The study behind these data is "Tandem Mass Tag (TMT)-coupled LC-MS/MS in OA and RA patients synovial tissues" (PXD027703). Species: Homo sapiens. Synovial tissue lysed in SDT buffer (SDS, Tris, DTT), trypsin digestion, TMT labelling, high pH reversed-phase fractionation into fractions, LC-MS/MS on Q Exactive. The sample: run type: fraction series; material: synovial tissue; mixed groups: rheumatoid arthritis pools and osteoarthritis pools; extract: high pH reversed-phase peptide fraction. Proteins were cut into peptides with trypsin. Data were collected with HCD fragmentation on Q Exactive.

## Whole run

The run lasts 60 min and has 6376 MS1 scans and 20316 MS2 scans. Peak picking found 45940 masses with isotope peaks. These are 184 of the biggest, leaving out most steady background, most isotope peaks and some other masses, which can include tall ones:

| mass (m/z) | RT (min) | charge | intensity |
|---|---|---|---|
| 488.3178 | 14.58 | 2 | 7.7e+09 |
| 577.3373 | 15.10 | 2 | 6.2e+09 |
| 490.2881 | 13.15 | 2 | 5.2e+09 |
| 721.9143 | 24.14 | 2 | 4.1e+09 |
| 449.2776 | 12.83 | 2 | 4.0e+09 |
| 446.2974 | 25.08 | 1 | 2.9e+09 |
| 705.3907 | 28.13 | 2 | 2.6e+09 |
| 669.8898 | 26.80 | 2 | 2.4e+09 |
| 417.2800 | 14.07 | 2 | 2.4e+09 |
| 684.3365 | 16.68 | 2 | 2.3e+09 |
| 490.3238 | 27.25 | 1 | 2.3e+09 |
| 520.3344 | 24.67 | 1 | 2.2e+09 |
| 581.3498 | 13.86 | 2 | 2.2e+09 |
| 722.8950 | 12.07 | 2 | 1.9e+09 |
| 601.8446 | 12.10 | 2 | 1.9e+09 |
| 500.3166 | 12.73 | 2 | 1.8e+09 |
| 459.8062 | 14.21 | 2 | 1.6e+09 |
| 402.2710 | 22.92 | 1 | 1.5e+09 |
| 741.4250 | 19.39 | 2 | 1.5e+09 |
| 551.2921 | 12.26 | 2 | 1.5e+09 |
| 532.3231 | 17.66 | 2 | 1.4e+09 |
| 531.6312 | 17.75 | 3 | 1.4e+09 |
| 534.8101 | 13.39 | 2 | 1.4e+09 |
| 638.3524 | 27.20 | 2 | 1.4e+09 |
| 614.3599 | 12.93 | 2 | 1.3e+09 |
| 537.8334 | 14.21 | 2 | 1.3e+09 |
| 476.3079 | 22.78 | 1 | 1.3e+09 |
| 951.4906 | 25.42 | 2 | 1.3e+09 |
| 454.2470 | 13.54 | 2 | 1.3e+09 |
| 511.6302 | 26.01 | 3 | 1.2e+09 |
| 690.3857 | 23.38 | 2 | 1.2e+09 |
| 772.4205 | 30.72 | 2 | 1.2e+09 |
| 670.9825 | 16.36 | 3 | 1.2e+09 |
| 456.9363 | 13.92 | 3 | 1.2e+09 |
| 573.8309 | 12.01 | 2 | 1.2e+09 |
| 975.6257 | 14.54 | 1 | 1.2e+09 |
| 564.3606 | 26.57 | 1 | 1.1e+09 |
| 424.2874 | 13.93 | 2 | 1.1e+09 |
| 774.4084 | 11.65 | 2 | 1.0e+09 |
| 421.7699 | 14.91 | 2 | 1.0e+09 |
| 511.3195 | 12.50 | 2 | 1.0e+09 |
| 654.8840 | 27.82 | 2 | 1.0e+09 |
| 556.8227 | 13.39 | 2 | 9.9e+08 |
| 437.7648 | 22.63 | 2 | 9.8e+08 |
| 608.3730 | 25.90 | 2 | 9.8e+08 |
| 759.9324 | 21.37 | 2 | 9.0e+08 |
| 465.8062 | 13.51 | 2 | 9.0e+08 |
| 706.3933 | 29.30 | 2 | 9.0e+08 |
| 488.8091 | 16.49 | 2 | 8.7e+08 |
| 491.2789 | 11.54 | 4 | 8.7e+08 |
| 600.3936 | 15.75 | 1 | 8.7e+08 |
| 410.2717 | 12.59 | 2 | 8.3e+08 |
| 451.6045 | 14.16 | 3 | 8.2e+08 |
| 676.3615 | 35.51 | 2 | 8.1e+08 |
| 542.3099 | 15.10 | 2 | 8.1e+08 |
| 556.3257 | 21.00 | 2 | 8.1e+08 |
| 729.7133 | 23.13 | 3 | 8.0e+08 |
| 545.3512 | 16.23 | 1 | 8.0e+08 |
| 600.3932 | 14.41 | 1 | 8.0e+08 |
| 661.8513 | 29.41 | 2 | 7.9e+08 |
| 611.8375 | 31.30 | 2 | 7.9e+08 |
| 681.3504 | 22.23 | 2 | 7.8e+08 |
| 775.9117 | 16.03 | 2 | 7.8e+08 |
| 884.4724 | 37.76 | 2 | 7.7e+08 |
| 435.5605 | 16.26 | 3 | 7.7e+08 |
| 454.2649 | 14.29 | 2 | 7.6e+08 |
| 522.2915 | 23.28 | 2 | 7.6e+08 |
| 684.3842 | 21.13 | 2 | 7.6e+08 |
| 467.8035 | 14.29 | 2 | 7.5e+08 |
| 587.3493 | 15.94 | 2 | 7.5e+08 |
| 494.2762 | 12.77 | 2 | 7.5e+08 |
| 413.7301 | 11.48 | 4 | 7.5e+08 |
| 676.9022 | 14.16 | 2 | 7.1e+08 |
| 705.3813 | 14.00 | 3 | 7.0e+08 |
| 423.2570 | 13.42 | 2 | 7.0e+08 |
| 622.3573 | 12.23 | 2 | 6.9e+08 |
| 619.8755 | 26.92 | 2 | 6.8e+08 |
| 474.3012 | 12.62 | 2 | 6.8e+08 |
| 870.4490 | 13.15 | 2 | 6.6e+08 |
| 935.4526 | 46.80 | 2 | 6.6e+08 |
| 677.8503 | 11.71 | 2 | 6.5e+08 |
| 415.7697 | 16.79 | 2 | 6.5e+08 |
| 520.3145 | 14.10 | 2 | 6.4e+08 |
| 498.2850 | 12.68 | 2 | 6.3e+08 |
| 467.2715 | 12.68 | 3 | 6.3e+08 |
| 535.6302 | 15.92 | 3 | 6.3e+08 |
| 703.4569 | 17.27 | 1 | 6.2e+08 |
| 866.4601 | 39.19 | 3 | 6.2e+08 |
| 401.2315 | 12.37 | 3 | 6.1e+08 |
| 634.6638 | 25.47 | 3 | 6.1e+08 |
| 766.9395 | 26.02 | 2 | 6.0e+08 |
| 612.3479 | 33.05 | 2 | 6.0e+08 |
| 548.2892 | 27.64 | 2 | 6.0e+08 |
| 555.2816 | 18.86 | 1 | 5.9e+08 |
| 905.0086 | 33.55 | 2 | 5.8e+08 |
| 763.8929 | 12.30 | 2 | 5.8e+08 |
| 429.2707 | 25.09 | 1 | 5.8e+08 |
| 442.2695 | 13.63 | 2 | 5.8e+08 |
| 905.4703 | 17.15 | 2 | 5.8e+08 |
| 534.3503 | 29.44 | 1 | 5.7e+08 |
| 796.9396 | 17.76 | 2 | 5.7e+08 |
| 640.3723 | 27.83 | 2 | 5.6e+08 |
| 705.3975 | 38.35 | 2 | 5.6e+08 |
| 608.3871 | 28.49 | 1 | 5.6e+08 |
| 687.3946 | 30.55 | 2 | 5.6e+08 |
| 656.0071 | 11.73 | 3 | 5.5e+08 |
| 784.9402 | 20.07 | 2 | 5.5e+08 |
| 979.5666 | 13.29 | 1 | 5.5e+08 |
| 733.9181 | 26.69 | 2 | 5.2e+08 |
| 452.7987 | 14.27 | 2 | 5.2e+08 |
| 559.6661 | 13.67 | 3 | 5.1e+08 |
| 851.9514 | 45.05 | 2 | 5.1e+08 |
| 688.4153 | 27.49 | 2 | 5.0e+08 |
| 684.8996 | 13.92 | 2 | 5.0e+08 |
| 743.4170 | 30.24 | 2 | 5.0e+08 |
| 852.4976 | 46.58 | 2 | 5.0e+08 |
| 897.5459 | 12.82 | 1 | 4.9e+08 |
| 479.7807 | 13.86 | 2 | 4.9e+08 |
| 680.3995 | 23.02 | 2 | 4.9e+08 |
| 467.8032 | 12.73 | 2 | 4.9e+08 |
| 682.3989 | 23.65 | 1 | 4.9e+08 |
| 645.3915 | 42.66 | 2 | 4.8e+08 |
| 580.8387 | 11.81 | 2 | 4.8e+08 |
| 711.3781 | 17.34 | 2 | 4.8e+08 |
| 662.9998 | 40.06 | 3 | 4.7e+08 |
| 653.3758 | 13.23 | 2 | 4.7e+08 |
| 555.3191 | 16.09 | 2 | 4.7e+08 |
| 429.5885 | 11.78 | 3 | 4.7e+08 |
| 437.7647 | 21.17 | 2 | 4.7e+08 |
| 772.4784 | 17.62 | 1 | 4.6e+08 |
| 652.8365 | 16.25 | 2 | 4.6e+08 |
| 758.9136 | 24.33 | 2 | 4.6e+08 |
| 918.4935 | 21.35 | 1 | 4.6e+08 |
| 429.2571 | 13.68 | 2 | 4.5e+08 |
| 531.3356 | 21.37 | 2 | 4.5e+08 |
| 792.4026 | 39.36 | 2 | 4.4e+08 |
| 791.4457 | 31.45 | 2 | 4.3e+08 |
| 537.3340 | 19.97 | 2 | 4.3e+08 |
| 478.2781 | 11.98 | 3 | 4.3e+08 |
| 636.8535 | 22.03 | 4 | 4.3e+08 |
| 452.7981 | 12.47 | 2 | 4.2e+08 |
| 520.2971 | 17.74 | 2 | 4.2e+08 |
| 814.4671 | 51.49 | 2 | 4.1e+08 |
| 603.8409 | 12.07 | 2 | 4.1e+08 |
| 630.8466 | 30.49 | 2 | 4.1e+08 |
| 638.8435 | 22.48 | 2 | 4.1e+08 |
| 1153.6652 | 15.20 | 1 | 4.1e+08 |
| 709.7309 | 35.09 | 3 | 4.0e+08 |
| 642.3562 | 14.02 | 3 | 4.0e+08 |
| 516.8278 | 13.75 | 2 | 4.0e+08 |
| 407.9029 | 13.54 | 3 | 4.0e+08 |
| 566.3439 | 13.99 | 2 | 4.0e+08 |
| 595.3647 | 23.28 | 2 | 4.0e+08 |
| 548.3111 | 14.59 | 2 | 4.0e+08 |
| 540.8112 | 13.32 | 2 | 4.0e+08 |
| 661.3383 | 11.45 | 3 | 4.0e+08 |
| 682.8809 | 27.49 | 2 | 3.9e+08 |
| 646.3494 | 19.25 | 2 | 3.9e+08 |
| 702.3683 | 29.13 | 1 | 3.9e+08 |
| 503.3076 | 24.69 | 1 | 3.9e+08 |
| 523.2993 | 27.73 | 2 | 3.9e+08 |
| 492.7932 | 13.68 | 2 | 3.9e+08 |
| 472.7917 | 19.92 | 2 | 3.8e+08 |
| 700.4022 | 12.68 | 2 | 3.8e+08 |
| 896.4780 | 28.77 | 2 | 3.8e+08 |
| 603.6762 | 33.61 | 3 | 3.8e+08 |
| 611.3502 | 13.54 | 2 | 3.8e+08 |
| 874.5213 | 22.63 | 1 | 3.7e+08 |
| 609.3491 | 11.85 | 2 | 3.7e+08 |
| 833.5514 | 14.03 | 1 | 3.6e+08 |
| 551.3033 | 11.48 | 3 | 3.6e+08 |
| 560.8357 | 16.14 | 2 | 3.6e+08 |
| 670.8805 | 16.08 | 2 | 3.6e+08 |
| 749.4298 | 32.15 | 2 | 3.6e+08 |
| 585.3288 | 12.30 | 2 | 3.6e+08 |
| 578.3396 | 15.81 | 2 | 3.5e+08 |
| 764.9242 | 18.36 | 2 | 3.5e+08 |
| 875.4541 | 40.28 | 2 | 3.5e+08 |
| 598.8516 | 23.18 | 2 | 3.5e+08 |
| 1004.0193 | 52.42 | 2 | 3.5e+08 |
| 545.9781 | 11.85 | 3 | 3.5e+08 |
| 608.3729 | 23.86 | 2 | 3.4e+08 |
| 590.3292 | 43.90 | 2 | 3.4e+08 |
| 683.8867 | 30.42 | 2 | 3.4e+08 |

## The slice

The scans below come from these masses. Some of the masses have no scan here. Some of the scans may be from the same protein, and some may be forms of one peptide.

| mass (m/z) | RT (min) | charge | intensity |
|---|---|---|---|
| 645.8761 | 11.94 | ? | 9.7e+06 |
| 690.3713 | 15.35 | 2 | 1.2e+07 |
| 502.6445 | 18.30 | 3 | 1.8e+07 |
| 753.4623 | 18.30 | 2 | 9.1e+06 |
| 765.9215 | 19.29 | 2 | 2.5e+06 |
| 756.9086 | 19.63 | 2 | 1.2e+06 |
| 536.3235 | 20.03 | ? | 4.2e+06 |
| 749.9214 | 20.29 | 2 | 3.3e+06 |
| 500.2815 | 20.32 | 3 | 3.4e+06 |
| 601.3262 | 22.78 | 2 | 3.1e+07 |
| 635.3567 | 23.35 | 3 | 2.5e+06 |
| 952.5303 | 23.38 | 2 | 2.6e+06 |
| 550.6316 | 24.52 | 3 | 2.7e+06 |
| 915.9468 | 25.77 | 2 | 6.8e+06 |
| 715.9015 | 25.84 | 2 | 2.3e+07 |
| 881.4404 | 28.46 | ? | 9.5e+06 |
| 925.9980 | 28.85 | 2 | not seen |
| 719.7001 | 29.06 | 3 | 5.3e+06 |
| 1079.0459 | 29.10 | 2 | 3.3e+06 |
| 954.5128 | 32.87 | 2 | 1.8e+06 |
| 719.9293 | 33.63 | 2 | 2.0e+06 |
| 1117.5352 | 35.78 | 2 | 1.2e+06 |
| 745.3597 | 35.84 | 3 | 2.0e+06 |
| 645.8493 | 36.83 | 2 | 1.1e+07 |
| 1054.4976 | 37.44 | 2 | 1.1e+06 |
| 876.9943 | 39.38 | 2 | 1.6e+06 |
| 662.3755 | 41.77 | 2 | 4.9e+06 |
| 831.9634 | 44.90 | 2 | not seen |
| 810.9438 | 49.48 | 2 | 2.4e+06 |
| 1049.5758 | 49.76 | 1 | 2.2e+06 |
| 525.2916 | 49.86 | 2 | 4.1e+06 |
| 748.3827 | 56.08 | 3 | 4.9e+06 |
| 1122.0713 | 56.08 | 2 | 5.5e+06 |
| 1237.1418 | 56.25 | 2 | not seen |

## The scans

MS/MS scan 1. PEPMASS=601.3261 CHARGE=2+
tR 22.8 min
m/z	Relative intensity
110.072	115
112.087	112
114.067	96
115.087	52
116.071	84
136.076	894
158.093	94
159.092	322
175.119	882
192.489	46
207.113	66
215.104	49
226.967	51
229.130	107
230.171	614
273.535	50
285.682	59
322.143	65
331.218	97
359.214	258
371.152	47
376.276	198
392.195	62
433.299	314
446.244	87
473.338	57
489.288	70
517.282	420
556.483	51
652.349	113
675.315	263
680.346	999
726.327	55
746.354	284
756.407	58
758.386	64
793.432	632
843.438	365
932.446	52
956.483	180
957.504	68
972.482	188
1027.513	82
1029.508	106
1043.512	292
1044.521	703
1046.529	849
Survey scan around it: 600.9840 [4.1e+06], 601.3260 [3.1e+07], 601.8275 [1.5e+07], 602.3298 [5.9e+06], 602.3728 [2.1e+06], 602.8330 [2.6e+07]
Proposed sequence: [TMT6plex]-ESAYLYAR
Reliability: secure
Peak identities: b4 = 680.346, immonium Y = 136.076, y1 = 175.119, b5 = 793.432, whole tag = 230.171, b3 = 517.282, y7 = 843.438, b1 = 359.214, a4 = 652.349, immonium R-NH3 = 112.087, y2-NH3 = 229.130, a1 = 331.218, y1-NH3 = 158.093, b2 = 446.244, a3 = 489.288, y3-NH3 = 392.195, y6 = 756.407

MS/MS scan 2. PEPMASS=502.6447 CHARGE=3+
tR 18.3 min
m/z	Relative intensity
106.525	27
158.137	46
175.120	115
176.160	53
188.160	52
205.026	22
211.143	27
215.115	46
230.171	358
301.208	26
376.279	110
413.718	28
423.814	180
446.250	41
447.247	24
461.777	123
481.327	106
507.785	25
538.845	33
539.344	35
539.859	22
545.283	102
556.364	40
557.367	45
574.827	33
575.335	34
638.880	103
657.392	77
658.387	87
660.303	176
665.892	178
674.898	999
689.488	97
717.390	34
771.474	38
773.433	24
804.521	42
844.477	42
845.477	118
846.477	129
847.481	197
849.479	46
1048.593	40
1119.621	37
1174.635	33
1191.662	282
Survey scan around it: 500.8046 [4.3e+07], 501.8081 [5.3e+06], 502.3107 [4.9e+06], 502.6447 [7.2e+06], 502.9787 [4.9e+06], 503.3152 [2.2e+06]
Proposed sequence: [TMT6plex]-AEDDLK[TMT6plex]K[TMT6plex]
Reliability: secure
Peak identities: whole tag = 230.171, y3(2+) = 423.814, b4 = 660.303, y1 = 376.279, y4(2+) = 481.327, b3 = 545.283, y5(2+) M+1 = 539.344, y5(2+) = 538.845, b1 = 301.208

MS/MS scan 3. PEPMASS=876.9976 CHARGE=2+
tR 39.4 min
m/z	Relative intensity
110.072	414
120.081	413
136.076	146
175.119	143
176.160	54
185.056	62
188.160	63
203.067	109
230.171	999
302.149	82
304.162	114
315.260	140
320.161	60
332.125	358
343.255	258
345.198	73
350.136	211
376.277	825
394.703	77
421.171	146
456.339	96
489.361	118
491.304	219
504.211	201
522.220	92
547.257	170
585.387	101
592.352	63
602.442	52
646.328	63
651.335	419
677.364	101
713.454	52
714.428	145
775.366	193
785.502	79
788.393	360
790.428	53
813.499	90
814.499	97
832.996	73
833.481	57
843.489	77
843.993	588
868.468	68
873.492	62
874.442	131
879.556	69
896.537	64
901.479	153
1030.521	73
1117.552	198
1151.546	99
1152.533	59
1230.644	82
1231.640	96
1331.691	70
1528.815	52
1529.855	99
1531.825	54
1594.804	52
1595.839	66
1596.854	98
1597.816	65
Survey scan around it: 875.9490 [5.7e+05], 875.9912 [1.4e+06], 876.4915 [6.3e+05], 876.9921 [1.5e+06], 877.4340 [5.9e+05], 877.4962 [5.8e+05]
Proposed sequence: [TMT6plex]-DSDVEVYNIIK[TMT6plex]
Reliability: secure
Peak identities: whole tag = 230.171, y1 = 376.277, b5 = 775.366, b3 = 547.257, immonium Y = 136.076, b6 = 874.442, y2 = 489.361, b8 = 1151.546, b1 = 345.198, y5 = 879.556, b4 = 646.328, y3 = 602.442

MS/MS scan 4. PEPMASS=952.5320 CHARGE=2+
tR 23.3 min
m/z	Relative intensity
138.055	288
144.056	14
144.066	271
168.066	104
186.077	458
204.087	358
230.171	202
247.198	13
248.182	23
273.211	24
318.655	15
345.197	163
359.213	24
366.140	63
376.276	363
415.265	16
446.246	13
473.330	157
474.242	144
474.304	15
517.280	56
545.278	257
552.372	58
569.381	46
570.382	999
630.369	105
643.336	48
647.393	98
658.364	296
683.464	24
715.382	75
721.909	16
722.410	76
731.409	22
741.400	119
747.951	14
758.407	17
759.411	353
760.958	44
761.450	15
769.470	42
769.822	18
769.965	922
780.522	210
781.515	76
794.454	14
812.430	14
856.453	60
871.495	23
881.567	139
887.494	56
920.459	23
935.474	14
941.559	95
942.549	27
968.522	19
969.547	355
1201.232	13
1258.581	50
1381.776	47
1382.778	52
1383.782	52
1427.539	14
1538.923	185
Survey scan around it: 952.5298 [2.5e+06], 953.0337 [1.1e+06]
Proposed sequence: [TMT6plex]-DEAIT[Glycan:O-HexNAc1Hex1]PLPPK[TMT6plex]
Reliability: probable
Peak identities: y3 = 570.382, Y0(2+) = 769.965, HexNAc-H2O = 186.077, y1 = 376.276, HexNAc = 204.087, b7 = 969.547, b5 = 759.411, b4 = 658.364, HexNAc fragment = 138.055, HexNAc fragment = 144.066, b3 = 545.278, y5 = 780.522, whole tag = 230.171, Y0 = 1538.923, b1 = 345.197, y2 = 473.330, b2 = 474.242, y6 = 881.567, b5-H2O = 741.400, a4 = 630.369, HexNAc-2H2O = 168.066, HexHexNAc = 366.140, y3-H2O = 552.372, a3 = 517.280, y4 = 683.464, a2 = 446.246

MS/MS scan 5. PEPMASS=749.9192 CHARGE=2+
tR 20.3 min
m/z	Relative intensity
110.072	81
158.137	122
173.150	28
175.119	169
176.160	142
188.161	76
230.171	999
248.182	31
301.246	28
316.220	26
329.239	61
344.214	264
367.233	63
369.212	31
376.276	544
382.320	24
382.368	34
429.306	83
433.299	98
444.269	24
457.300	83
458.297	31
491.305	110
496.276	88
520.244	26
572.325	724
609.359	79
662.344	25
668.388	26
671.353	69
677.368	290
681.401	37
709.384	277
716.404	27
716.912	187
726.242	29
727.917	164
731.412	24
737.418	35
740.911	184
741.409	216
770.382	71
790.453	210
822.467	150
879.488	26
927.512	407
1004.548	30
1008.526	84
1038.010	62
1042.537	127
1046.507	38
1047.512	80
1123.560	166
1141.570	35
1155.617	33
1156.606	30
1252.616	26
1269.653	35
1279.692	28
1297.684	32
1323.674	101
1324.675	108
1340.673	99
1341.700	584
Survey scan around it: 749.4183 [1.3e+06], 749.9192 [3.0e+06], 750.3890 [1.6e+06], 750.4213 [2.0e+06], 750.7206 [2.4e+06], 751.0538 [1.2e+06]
Proposed sequence: [TMT6plex]-NIDHLGEDK[TMT6plex]
Reliability: secure
Peak identities: whole tag = 230.171, b3 = 572.325, y1 = 376.276, y6 = 927.512, y4 = 677.368, b4 = 709.384, b1 = 344.214, p-NH3(2+) = 741.409, y5 = 790.453, p-H2O(2+) = 740.911, b8 = 1123.560, b5 = 822.467, y7 = 1042.537, y2 = 491.305, b7 = 1008.526, b2 = 457.300, a2 = 429.306, immonium H = 110.072, y8 = 1155.617, a1 = 316.220, b6 = 879.488

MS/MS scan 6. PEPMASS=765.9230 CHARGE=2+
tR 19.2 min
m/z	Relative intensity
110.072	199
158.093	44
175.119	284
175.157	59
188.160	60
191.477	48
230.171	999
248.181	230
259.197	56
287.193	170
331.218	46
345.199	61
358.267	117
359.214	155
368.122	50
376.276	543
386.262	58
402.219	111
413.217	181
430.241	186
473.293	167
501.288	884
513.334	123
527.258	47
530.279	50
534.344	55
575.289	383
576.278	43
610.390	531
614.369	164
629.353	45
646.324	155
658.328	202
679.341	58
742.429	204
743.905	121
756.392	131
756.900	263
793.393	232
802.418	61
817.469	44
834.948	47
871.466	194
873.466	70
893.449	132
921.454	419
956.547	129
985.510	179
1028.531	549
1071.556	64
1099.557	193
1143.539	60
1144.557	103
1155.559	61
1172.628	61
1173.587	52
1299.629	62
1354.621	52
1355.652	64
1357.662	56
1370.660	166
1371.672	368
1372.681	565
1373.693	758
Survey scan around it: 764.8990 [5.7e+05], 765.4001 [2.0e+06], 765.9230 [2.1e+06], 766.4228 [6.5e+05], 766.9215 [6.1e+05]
Proposed sequence: [TMT6plex]-ETDAFQPHK[TMT6plex]
Reliability: secure
Peak identities: whole tag = 230.171, y1 = 376.276, y3 = 610.390, b6 = 921.454, b3 = 575.289, b5 = 793.393, immonium H = 110.072, b4 = 646.324, b1 = 359.214, y6 = 956.547, y2 = 513.334, y1-H2O = 358.267, b8 = 1155.559, y8 = 1172.628, a1 = 331.218
Probable co-eluting peptide: [TMT6plex]-GVDLQENNPASR, charge 2, m/z 764.90; its peaks: y1 = 175.119, b2 = 386.262, y4 = 430.241, b3 = 501.288, b4 = 614.369, y6 = 658.328, b5 = 742.429, b7 = 985.510, b8 = 1099.557, y10 = 1143.539

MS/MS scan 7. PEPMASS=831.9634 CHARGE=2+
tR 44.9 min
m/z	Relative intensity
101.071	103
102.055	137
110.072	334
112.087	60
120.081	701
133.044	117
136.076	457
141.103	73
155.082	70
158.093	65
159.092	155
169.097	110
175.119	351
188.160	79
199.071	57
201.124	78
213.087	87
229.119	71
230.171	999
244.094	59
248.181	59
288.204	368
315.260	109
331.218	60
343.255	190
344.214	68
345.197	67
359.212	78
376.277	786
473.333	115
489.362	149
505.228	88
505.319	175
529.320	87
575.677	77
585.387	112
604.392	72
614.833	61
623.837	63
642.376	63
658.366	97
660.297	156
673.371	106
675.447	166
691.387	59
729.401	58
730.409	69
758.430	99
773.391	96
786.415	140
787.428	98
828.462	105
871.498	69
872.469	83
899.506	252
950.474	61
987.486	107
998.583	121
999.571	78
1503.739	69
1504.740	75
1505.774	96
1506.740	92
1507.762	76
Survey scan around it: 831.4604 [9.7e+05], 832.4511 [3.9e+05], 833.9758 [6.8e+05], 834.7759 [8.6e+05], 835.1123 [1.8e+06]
Proposed sequence: no reliable match

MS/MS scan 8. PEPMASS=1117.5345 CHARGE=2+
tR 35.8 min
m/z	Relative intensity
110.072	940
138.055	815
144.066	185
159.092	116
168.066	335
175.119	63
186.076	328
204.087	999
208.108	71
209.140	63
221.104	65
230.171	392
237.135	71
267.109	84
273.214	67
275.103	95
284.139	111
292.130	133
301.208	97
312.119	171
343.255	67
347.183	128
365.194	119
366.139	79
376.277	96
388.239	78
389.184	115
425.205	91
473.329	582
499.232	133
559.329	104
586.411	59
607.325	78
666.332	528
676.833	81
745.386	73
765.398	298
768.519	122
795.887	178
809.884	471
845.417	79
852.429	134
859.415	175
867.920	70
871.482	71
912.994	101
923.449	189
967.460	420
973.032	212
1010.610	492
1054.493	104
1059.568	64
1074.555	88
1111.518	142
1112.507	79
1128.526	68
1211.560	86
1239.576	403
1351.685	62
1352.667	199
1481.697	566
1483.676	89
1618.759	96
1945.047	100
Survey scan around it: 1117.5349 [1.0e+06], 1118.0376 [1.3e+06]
Proposed sequence: [TMT6plex]-ASYDVSDSGQLEHVQPWS
Reliability: secure
Peak identities: immonium H = 110.072, b12 = 1481.697, b4 = 666.332, b13(2+) = 809.884, b7 = 967.460, b10 = 1239.576, whole tag = 230.171, b5 = 765.398, b11 = 1352.667, b15(2+) = 923.449, b14(2+) = 859.415, b9 = 1111.518, b6 = 852.429, y4-H2O = 499.232, y2 = 292.130, int HVQ = 365.194, immonium W = 159.092, y3 = 389.184, int PW = 284.139, b8 = 1054.493, b1 = 301.208, b13 = 1618.759, int EH = 267.109, b2 = 388.239, int HV = 237.135, a1 = 273.214, int HV-CO = 209.140

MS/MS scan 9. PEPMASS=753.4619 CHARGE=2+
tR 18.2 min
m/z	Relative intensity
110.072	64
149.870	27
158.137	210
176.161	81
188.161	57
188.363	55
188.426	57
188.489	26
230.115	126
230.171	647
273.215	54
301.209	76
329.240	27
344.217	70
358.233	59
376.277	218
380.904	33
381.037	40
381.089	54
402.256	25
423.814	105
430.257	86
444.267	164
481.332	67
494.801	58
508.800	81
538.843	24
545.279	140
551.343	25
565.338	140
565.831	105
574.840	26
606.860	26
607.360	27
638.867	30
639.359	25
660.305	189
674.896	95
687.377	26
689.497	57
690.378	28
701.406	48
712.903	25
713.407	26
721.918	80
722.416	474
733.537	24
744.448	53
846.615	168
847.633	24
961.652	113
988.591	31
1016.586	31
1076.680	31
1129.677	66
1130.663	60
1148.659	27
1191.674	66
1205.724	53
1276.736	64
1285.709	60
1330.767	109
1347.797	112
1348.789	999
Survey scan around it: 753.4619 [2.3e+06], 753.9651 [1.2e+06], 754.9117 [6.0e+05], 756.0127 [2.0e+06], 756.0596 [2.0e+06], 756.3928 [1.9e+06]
The same neutral mass as scan 2, in a different charge state and at about the same time. Recurring here: scan 2's b1, b3, b4, y1, y4(2+) and y5(2+).
Proposed sequence: [TMT6plex]-AEDDLK[TMT6plex]K[TMT6plex]
Reliability: secure
Peak identities: whole tag = 230.171, y1 = 376.277, b4 = 660.305, y3 = 846.615, b3 = 545.279, y4 = 961.652, b6(2+) = 565.831, b2 = 430.257, b1 = 301.209, y4(2+) = 481.332, b6 = 1130.663, a1 = 273.215, y6 = 1205.724, p-H2O(2+) = 744.448, int DDLK[TMT6plex] = 701.406, y5 = 1076.680, a2 = 402.256, y2 = 733.537, y5(2+) = 538.843

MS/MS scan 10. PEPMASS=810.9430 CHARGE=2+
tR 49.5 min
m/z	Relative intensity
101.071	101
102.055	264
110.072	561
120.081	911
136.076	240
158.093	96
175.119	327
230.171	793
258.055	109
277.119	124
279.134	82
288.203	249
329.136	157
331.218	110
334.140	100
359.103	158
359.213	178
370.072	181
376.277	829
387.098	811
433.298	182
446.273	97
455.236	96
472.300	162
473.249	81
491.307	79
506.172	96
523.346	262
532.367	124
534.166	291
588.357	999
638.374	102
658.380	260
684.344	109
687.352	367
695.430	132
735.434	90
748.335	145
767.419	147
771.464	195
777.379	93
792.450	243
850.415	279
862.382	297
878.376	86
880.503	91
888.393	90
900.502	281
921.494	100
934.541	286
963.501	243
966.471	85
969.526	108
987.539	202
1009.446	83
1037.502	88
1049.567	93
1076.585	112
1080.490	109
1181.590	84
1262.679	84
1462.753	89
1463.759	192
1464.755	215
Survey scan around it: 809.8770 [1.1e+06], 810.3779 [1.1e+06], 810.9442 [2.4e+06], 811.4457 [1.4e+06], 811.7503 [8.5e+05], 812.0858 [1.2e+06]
Proposed sequence: [TMT6plex]-ENVDYIIQELR
Reliability: secure
Peak identities: whole tag = 230.171, b4 = 687.352, y1 = 175.119, y7 = 934.541, b5 = 850.415, immonium E = 102.055, y2 = 288.203, b6 = 963.501, immonium Y = 136.076, b1 = 359.213, b7 = 1076.585, a1 = 331.218, immonium Q = 101.071, y1-NH3 = 158.093, y8 = 1049.567, y10 = 1262.679

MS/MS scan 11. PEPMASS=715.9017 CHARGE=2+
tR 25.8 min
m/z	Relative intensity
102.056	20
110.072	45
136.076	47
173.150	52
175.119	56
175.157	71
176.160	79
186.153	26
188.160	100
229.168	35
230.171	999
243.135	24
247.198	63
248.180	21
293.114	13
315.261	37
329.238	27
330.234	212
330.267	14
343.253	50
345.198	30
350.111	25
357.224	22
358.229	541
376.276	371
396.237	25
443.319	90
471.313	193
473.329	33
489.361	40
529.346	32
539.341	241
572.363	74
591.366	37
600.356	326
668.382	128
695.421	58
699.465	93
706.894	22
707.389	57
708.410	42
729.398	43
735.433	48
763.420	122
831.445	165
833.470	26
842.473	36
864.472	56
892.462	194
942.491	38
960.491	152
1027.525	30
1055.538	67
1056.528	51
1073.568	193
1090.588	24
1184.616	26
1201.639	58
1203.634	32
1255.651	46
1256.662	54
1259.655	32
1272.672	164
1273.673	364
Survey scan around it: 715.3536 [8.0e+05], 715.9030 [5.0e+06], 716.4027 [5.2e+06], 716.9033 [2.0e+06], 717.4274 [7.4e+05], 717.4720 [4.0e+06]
Proposed sequence: [TMT6plex]-QIEYEYK[TMT6plex]
Reliability: secure
Peak identities: whole tag = 230.171, b1 = 358.229, y1 = 376.276, b3 = 600.356, y2 = 539.341, a1 = 330.234, b5 = 892.462, y6 = 1073.568, b2 = 471.313, y4 = 831.445, y5 = 960.491, y3 = 668.382, b4 = 763.420, a2 = 443.319, a3 = 572.363, p-NH3(2+) = 707.389, a5 = 864.472, immonium Y = 136.076, int IE = 243.135, p-H2O(2+) = 706.894, immonium E = 102.056, int EY = 293.114

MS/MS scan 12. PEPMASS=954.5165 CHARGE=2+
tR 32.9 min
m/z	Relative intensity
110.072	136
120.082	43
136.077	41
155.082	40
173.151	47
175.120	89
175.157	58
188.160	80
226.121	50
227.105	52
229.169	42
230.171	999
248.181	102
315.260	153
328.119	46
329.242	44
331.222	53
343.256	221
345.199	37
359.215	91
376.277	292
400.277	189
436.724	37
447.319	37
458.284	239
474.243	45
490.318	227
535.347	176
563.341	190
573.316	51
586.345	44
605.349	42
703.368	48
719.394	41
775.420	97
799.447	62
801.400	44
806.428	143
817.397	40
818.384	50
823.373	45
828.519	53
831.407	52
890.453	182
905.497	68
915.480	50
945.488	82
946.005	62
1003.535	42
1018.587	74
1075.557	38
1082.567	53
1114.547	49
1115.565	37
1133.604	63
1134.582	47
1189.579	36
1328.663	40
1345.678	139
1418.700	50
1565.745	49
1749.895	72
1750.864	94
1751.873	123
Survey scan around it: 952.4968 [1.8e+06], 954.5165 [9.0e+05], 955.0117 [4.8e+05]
Proposed sequence: [TMT6plex]-IGYPDDIVSNDNK[TMT6plex]
Reliability: secure
Peak identities: whole tag = 230.171, y1 = 376.277, y2 = 490.318, b1 = 343.256, b3 = 563.341, b2 = 400.277, b6 = 890.453, a3 = 535.347, a1 = 315.260, y5 = 806.428, y10 = 1345.678, b5 = 775.420, p-H2O(2+) = 945.488, y7 = 1018.587, y6 = 905.497, y8 = 1133.604, p-NH3(2+) = 946.005, b11 = 1418.700, y12 = 1565.745, y3 = 605.349, b7 = 1003.535, immonium Y = 136.077, y4 = 719.394, y10-NH3 = 1328.663

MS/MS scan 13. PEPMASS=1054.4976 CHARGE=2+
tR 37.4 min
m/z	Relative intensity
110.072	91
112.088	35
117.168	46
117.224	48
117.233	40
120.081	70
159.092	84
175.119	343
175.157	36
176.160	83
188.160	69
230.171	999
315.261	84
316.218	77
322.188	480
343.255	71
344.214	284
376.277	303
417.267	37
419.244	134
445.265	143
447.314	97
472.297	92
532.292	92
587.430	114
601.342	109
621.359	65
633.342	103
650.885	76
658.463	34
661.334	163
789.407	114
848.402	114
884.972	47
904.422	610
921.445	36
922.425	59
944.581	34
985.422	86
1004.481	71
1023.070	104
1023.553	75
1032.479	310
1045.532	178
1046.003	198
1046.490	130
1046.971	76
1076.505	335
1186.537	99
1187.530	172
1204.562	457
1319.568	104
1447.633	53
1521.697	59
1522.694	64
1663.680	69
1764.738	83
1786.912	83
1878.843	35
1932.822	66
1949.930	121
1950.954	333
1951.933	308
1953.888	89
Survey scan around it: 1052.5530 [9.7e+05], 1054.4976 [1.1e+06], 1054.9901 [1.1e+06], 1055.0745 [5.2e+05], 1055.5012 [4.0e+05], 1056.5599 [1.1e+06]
Proposed sequence: [TMT6plex]-NTSEQDQPMGGWEMIR
Reliability: secure
Peak identities: whole tag = 230.171, b6 = 904.422, y10 = 1204.562, y1 = 175.119, y9 = 1076.505, b7 = 1032.479, b1 = 344.214, y10-NH3 = 1187.530, b4 = 661.334, b2 = 445.265, y3 = 419.244, y7 = 848.402, a4 = 633.342, y10-H2O = 1186.537, b3 = 532.292, immonium W = 159.092, a1 = 316.218, a7 = 1004.481, y12 = 1447.633, a2 = 417.267, immonium R-NH3 = 112.088

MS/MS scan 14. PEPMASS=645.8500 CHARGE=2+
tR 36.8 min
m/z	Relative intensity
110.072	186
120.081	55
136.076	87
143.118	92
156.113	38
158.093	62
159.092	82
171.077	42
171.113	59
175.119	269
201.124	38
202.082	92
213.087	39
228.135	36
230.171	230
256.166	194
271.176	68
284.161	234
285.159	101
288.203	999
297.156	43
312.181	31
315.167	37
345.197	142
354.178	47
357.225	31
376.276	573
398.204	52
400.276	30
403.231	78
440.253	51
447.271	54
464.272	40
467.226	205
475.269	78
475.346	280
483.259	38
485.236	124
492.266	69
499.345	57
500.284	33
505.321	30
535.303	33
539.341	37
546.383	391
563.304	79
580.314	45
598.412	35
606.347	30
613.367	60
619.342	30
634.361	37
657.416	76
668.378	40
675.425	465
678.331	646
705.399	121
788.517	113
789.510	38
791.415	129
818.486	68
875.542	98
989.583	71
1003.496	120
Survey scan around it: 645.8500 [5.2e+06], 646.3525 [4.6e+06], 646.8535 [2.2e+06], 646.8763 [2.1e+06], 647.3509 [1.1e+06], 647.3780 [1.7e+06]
Proposed sequence: [TMT6plex]-DFADIPN[Deamidated]LR
Reliability: secure
Peak identities: y2 = 288.203, b4 = 678.331, y1 = 175.119, whole tag = 230.171, b1 = 345.197, b5 = 791.415, b7 = 1003.496, b3 = 563.304, y3 = 403.231, b2 = 492.266, y2-NH3 = 271.176, y1-NH3 = 158.093, y5 = 613.367, immonium F = 120.081, a2 = 464.272, y4-NH3 = 483.259, y4 = 500.284

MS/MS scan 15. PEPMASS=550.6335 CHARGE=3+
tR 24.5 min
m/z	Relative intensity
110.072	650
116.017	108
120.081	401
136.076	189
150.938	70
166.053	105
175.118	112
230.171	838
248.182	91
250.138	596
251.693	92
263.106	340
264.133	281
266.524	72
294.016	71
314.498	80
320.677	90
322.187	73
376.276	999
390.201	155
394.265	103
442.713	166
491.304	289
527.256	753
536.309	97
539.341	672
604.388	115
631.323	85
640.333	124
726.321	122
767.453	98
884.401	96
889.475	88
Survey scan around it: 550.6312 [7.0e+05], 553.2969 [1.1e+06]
Proposed sequence: [TMT6plex]-C[Carbamidomethyl]HLEDNLYK[TMT6plex]
Reliability: probable
Peak identities: y1 = 376.276, whole tag = 230.171, b2 = 527.256, y2 = 539.341, immonium H = 110.072, b2(2+) = 264.133, immonium Y = 136.076, b5(2+) = 442.713, b1 = 390.201, b3 = 640.333, b5 = 884.401, b3(2+) = 320.677

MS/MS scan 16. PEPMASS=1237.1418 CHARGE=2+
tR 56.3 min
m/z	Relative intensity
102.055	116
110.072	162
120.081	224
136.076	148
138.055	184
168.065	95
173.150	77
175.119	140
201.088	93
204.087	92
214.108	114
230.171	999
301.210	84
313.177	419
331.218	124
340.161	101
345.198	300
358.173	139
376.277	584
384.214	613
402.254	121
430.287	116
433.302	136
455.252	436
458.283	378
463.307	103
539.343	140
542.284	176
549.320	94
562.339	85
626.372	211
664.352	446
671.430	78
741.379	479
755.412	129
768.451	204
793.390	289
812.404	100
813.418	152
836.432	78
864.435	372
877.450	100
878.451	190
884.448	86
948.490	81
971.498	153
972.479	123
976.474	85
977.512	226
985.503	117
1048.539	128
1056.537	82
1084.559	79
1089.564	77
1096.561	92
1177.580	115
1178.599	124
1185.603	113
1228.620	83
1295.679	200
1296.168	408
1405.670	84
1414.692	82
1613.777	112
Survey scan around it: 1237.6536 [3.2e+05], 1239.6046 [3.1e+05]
Proposed sequence: [TMT6plex]-DLPEEYLSSIYEEIEGK[TMT6plex] with an M+1 precursor
Reliability: probable
Peak identities: whole tag = 230.171, y1 = 376.277, b2 = 458.283, b1 = 345.198, b5 = 813.418, immonium Y = 136.076, y2 = 433.302, immonium E = 102.055, a2 = 430.287, y7 = 1096.561, y3 = 562.339, b6 = 976.474, a6 = 948.490, b7 = 1089.564

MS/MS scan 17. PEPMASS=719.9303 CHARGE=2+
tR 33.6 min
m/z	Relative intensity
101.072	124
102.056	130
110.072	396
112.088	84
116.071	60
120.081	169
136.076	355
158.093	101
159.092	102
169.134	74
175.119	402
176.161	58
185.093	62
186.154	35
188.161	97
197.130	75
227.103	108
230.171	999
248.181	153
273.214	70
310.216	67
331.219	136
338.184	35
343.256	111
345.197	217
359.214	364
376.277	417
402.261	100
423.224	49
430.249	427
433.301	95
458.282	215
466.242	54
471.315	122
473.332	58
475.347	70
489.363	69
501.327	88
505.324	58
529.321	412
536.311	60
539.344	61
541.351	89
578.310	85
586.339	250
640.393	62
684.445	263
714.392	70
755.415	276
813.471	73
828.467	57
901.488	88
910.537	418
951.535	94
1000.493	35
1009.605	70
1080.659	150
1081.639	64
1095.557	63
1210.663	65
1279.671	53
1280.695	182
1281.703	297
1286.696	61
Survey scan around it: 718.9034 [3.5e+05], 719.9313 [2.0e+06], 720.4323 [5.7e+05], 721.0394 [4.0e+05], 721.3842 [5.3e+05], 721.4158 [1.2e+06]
Proposed sequence: [TMT6plex]-EAVPEPVLLSR
Reliability: secure
Peak identities: whole tag = 230.171, b2 = 430.249, y8 = 910.537, b3 = 529.321, y1 = 175.119, b1 = 359.214, b5 = 755.415, y6 = 684.445, y10 = 1080.659, a1 = 331.219, immonium E = 102.056, y1-NH3 = 158.093, a2 = 402.261, b7 = 951.535, a3 = 501.327, immonium R-NH3 = 112.088, y9 = 1009.605, int PVL = 310.216, int PEPVL = 536.311, int VPEP = 423.224

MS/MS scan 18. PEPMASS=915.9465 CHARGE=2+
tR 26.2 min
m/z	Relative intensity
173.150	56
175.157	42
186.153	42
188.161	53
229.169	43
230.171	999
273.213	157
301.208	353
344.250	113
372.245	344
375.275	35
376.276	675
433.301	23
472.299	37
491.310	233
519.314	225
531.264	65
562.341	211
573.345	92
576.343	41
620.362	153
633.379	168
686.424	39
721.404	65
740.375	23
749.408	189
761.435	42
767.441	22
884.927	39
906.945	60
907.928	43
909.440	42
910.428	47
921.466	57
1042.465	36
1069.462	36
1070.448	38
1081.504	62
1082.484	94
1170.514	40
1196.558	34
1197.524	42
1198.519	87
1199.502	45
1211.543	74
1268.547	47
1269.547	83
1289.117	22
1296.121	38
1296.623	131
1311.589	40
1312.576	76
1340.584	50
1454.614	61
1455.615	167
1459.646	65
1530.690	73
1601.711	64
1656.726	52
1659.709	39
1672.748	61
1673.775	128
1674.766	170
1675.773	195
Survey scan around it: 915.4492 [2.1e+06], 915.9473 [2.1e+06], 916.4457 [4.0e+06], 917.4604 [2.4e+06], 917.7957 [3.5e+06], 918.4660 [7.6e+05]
Proposed sequence: [TMT6plex]-VASFSC[Carbamidomethyl]MC[Carbamidomethyl]PEGK[TMT6plex]
Reliability: outside chance
Alternative assignments: [TMT6plex]-AVSFSC[Carbamidomethyl]MC[Carbamidomethyl]PEGK[TMT6plex] (outside chance)
Peak identities (best match): whole tag = 230.171, y1 = 376.276, y3 = 562.341, b11 = 1455.615, b9 = 1269.547, b5 = 721.404, p-H2O(2+) = 906.945, y8 = 1197.524, y2 = 433.301

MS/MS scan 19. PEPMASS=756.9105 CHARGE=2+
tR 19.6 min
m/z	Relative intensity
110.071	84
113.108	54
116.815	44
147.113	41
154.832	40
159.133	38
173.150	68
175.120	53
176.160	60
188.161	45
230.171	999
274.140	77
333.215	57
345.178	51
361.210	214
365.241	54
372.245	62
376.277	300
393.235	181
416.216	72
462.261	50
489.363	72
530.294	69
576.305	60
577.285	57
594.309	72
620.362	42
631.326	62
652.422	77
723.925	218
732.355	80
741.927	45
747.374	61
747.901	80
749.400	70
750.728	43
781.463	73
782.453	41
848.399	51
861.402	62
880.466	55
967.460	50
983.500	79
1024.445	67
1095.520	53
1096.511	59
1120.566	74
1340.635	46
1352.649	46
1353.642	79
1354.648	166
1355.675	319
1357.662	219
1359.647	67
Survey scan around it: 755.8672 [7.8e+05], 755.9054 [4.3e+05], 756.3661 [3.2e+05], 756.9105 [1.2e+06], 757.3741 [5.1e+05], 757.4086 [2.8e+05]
Proposed sequence: [TMT6plex]-YHSDEYIK[TMT6plex]
Reliability: secure
Peak identities: whole tag = 230.171, y1 = 376.277, b1 = 393.235, immonium H = 110.071, p-H2O(2+) = 747.901, b4 = 732.355, y3 = 652.422, y7 = 1120.566, y4 = 781.463, y2 = 489.363, b2 = 530.294, b6 = 1024.445, b5 = 861.402, a1 = 365.241

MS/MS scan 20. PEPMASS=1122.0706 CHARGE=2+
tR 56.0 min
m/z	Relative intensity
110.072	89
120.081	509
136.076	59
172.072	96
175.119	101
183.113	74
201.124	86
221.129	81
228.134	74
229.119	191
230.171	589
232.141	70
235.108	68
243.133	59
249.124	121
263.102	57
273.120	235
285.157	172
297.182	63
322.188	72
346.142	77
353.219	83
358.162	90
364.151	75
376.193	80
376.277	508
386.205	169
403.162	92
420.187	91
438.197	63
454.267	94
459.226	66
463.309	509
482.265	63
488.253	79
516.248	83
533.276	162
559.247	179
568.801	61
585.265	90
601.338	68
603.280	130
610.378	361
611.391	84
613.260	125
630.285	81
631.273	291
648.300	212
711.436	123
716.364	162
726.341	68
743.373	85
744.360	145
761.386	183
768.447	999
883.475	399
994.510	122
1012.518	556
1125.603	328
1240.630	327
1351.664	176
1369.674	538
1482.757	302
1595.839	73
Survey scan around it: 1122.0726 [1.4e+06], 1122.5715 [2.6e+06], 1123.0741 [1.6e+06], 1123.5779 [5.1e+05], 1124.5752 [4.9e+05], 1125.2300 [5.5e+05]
Proposed sequence: LDFTGNLIEDIEDGTFSK[TMT6plex]
Reliability: secure
Peak identities: y5 = 768.447, whole tag = 230.171, y7 = 1012.518, y10 = 1369.674, immonium F = 120.081, y2 = 463.309, y1 = 376.277, y6 = 883.475, y3 = 610.378, y8 = 1125.603, y9 = 1240.630, y11 = 1482.757, b6-NH3 = 631.273, int TGN = 273.120, b6 = 648.300, b2 = 229.119, b7 = 761.386, y10-H2O = 1351.664, int GNL = 285.157, int TGNL = 386.205, b7-NH3 = 744.360, y7-H2O = 994.510, int FT = 249.124, int GN = 172.072, int FTGN = 420.187, int IED = 358.162, a2 = 201.124, b7-H2O = 743.373, b5-H2O = 516.248, int FT-CO = 221.129, b6-H2O = 630.285, int DFT-H2O = 346.142, int DFT = 364.151, int NL = 228.134, y12 = 1595.839, int FS = 235.108, b4-H2O = 459.226, int IE = 243.133, int DF = 263.102

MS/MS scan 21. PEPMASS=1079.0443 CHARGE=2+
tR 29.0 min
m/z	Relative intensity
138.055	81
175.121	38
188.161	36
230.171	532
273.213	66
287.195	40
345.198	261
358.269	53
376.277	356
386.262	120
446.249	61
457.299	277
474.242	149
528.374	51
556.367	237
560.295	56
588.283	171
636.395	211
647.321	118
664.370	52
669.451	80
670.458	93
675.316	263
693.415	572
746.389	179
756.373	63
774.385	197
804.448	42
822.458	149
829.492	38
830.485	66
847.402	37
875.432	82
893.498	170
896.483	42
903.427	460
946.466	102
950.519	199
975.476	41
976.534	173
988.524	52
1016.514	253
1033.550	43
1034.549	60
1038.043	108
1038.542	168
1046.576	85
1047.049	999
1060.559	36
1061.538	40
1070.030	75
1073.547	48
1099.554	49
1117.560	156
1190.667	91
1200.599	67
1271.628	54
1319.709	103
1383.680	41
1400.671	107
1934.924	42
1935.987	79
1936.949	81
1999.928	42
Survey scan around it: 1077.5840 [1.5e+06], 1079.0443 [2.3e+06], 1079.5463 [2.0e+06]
Proposed sequence: [TMT6plex]-DENSVELTM[Oxidation]AEGPYK[TMT6plex]
Reliability: secure
Peak identities: p-CH4SO(2+) = 1047.049, y4 = 693.415, whole tag = 230.171, b6 = 903.427, y1 = 376.277, b4 = 675.316, b1 = 345.198, b7 = 1016.514, y3 = 636.395, b5 = 774.385, a5 = 746.389, y7-CH4SO = 976.534, b3 = 588.283, y6 = 893.498, b8 = 1117.560, b2 = 474.242, y5 = 822.458, a4 = 647.321, b11-CH4SO = 1400.671, y10-CH4SO = 1319.709, y9-CH4SO = 1190.667, a6 = 875.432, b9-CH4SO = 1200.599, b5-H2O = 756.373, a2 = 446.249, b10-CH4SO = 1271.628, y1-H2O = 358.269, a7 = 988.524, b8-H2O = 1099.554, y5-H2O = 804.448

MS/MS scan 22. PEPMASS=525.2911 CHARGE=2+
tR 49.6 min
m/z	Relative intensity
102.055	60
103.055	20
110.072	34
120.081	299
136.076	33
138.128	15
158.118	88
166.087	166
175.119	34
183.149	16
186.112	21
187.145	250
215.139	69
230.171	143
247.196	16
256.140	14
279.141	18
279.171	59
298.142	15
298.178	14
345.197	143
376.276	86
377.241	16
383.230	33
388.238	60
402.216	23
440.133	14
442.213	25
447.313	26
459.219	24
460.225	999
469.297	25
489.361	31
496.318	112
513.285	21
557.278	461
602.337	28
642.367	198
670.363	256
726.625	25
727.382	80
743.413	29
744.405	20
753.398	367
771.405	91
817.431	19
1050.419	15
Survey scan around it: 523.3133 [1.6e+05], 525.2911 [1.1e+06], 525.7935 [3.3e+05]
Proposed sequence: [TMT6plex]-DDPITLF
Reliability: secure
Peak identities: b2 = 460.225, b3 = 557.278, b5-H2O = 753.398, immonium F = 120.081, b4 = 670.363, int IT-CO = 187.145, a4 = 642.367, y1 = 166.087, b1 = 345.197, whole tag = 230.171, b5 = 771.405, int IT = 215.139, y2 = 279.171, a5 = 743.413, b2-H2O = 442.213

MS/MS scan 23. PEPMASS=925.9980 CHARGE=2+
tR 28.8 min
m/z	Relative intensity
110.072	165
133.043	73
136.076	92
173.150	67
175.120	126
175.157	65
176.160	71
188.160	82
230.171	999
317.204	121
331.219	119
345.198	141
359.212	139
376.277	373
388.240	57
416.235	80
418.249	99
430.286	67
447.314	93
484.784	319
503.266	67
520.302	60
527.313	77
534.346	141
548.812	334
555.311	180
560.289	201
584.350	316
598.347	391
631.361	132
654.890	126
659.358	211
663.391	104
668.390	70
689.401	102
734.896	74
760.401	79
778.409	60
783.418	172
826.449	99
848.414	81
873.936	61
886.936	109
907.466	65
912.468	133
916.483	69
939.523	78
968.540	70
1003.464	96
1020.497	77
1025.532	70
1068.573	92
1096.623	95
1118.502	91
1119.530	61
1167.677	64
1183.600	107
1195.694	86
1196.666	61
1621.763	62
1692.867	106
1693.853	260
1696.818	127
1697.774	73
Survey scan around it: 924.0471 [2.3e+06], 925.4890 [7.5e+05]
Proposed sequence: [TMT6plex]-TSHIDELYESAK[TMT6plex]
Reliability: secure
Peak identities: whole tag = 230.171, y1 = 376.277, b3 = 555.311, b5 = 783.418, immonium H = 110.072, y3 = 534.346, b6 = 912.468, b1 = 331.219, y8 = 1183.600, y4 = 663.391, b2 = 418.249, y5 = 826.449, y2 = 447.314, y7 = 1068.573, immonium Y = 136.076, y6 = 939.523, a3 = 527.313, b7 = 1025.532, b4 = 668.390, y2-NH3 = 430.286

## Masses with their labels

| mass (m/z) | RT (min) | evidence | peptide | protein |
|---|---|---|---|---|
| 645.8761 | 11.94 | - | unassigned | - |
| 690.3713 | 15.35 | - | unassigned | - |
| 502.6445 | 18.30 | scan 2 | [TMT6plex]-AEDDLK[TMT6plex]K[TMT6plex] | TNNT3 |
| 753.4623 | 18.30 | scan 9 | [TMT6plex]-AEDDLK[TMT6plex]K[TMT6plex] | TNNT3 |
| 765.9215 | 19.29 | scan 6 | [TMT6plex]-ETDAFQPHK[TMT6plex] | NID1 |
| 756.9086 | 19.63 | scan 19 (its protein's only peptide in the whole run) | [TMT6plex]-YHSDEYIK[TMT6plex] | HDAC2 (rests on one peptide) |
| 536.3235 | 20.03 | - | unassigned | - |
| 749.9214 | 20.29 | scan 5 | [TMT6plex]-NIDHLGEDK[TMT6plex] | TNNT3 |
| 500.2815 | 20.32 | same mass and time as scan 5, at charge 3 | [TMT6plex]-NIDHLGEDK[TMT6plex] | TNNT3 |
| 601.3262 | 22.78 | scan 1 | [TMT6plex]-ESAYLYAR | OGN |
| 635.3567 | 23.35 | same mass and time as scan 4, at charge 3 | [TMT6plex]-DEAIT[Glycan:O-HexNAc1Hex1]PLPPK[TMT6plex] | OGN |
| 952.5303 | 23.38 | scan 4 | [TMT6plex]-DEAIT[Glycan:O-HexNAc1Hex1]PLPPK[TMT6plex] | OGN |
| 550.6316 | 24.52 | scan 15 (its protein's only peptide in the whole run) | [TMT6plex]-C[Carbamidomethyl]HLEDNLYK[TMT6plex] | ITGB2 (rests on one peptide) |
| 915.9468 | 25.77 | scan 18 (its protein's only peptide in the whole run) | [TMT6plex]-VASFSC[Carbamidomethyl]MC[Carbamidomethyl]PEGK[TMT6plex] (only a guess) | NOTCH2, if the peptide is right (rests on one peptide) |
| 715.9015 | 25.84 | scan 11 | [TMT6plex]-QIEYEYK[TMT6plex] | LMNB1 |
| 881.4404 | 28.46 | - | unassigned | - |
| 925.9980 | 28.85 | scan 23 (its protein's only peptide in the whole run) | [TMT6plex]-TSHIDELYESAK[TMT6plex] | GLS (rests on one peptide) |
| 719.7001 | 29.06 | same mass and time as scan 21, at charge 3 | [TMT6plex]-DENSVELTM[Oxidation]AEGPYK[TMT6plex] | GANAB |
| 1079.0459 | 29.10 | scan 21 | [TMT6plex]-DENSVELTM[Oxidation]AEGPYK[TMT6plex] | GANAB |
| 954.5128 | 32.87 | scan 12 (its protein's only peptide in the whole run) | [TMT6plex]-IGYPDDIVSNDNK[TMT6plex] | MME (rests on one peptide) |
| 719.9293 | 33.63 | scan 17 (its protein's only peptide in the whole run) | [TMT6plex]-EAVPEPVLLSR | TGFB1 (rests on one peptide) |
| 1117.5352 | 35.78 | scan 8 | [TMT6plex]-ASYDVSDSGQLEHVQPWS | PFKP |
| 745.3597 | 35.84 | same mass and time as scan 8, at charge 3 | [TMT6plex]-ASYDVSDSGQLEHVQPWS | PFKP |
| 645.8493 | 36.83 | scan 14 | [TMT6plex]-DFADIPN[Deamidated]LR | OGN |
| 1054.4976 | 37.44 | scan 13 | [TMT6plex]-NTSEQDQPMGGWEMIR | LMNB1 |
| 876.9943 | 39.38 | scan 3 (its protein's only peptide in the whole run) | [TMT6plex]-DSDVEVYNIIK[TMT6plex] | SHMT1 (rests on one peptide) |
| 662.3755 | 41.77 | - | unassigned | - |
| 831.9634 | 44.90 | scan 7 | unassigned | - |
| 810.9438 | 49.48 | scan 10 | [TMT6plex]-ENVDYIIQELR | VPS45 |
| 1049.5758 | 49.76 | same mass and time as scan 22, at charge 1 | [TMT6plex]-DDPITLF | GANAB |
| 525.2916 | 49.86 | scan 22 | [TMT6plex]-DDPITLF | GANAB |
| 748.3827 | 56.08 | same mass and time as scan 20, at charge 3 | LDFTGNLIEDIEDGTFSK[TMT6plex] | OGN |
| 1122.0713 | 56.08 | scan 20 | LDFTGNLIEDIEDGTFSK[TMT6plex] | OGN |
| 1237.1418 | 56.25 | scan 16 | [TMT6plex]-DLPEEYLSSIYEEIEGK[TMT6plex] with an M+1 precursor | - |

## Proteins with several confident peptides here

- Scans 1, 4, 14 and 20: 4 peptides of Mimecan (OGN, P20774). These scans cover residues 76-85, 120-127, 138-146 and 148-165 of its 298 residues.
- Scans 2, 5 and 9: 2 peptides of Troponin T, fast skeletal muscle (TNNT3, P45378). These scans cover residues 148-154 and 198-206 of its 269 residues.
- Scans 11 and 13: 2 peptides of Lamin-B1 (LMNB1, P20700). These scans cover residues 235-241 and 458-473 of its 586 residues.
- Scans 21 and 22: 2 peptides of Neutral alpha-glucosidase AB (GANAB, Q14697). These scans cover residues 134-148 and 825-831 of its 944 residues.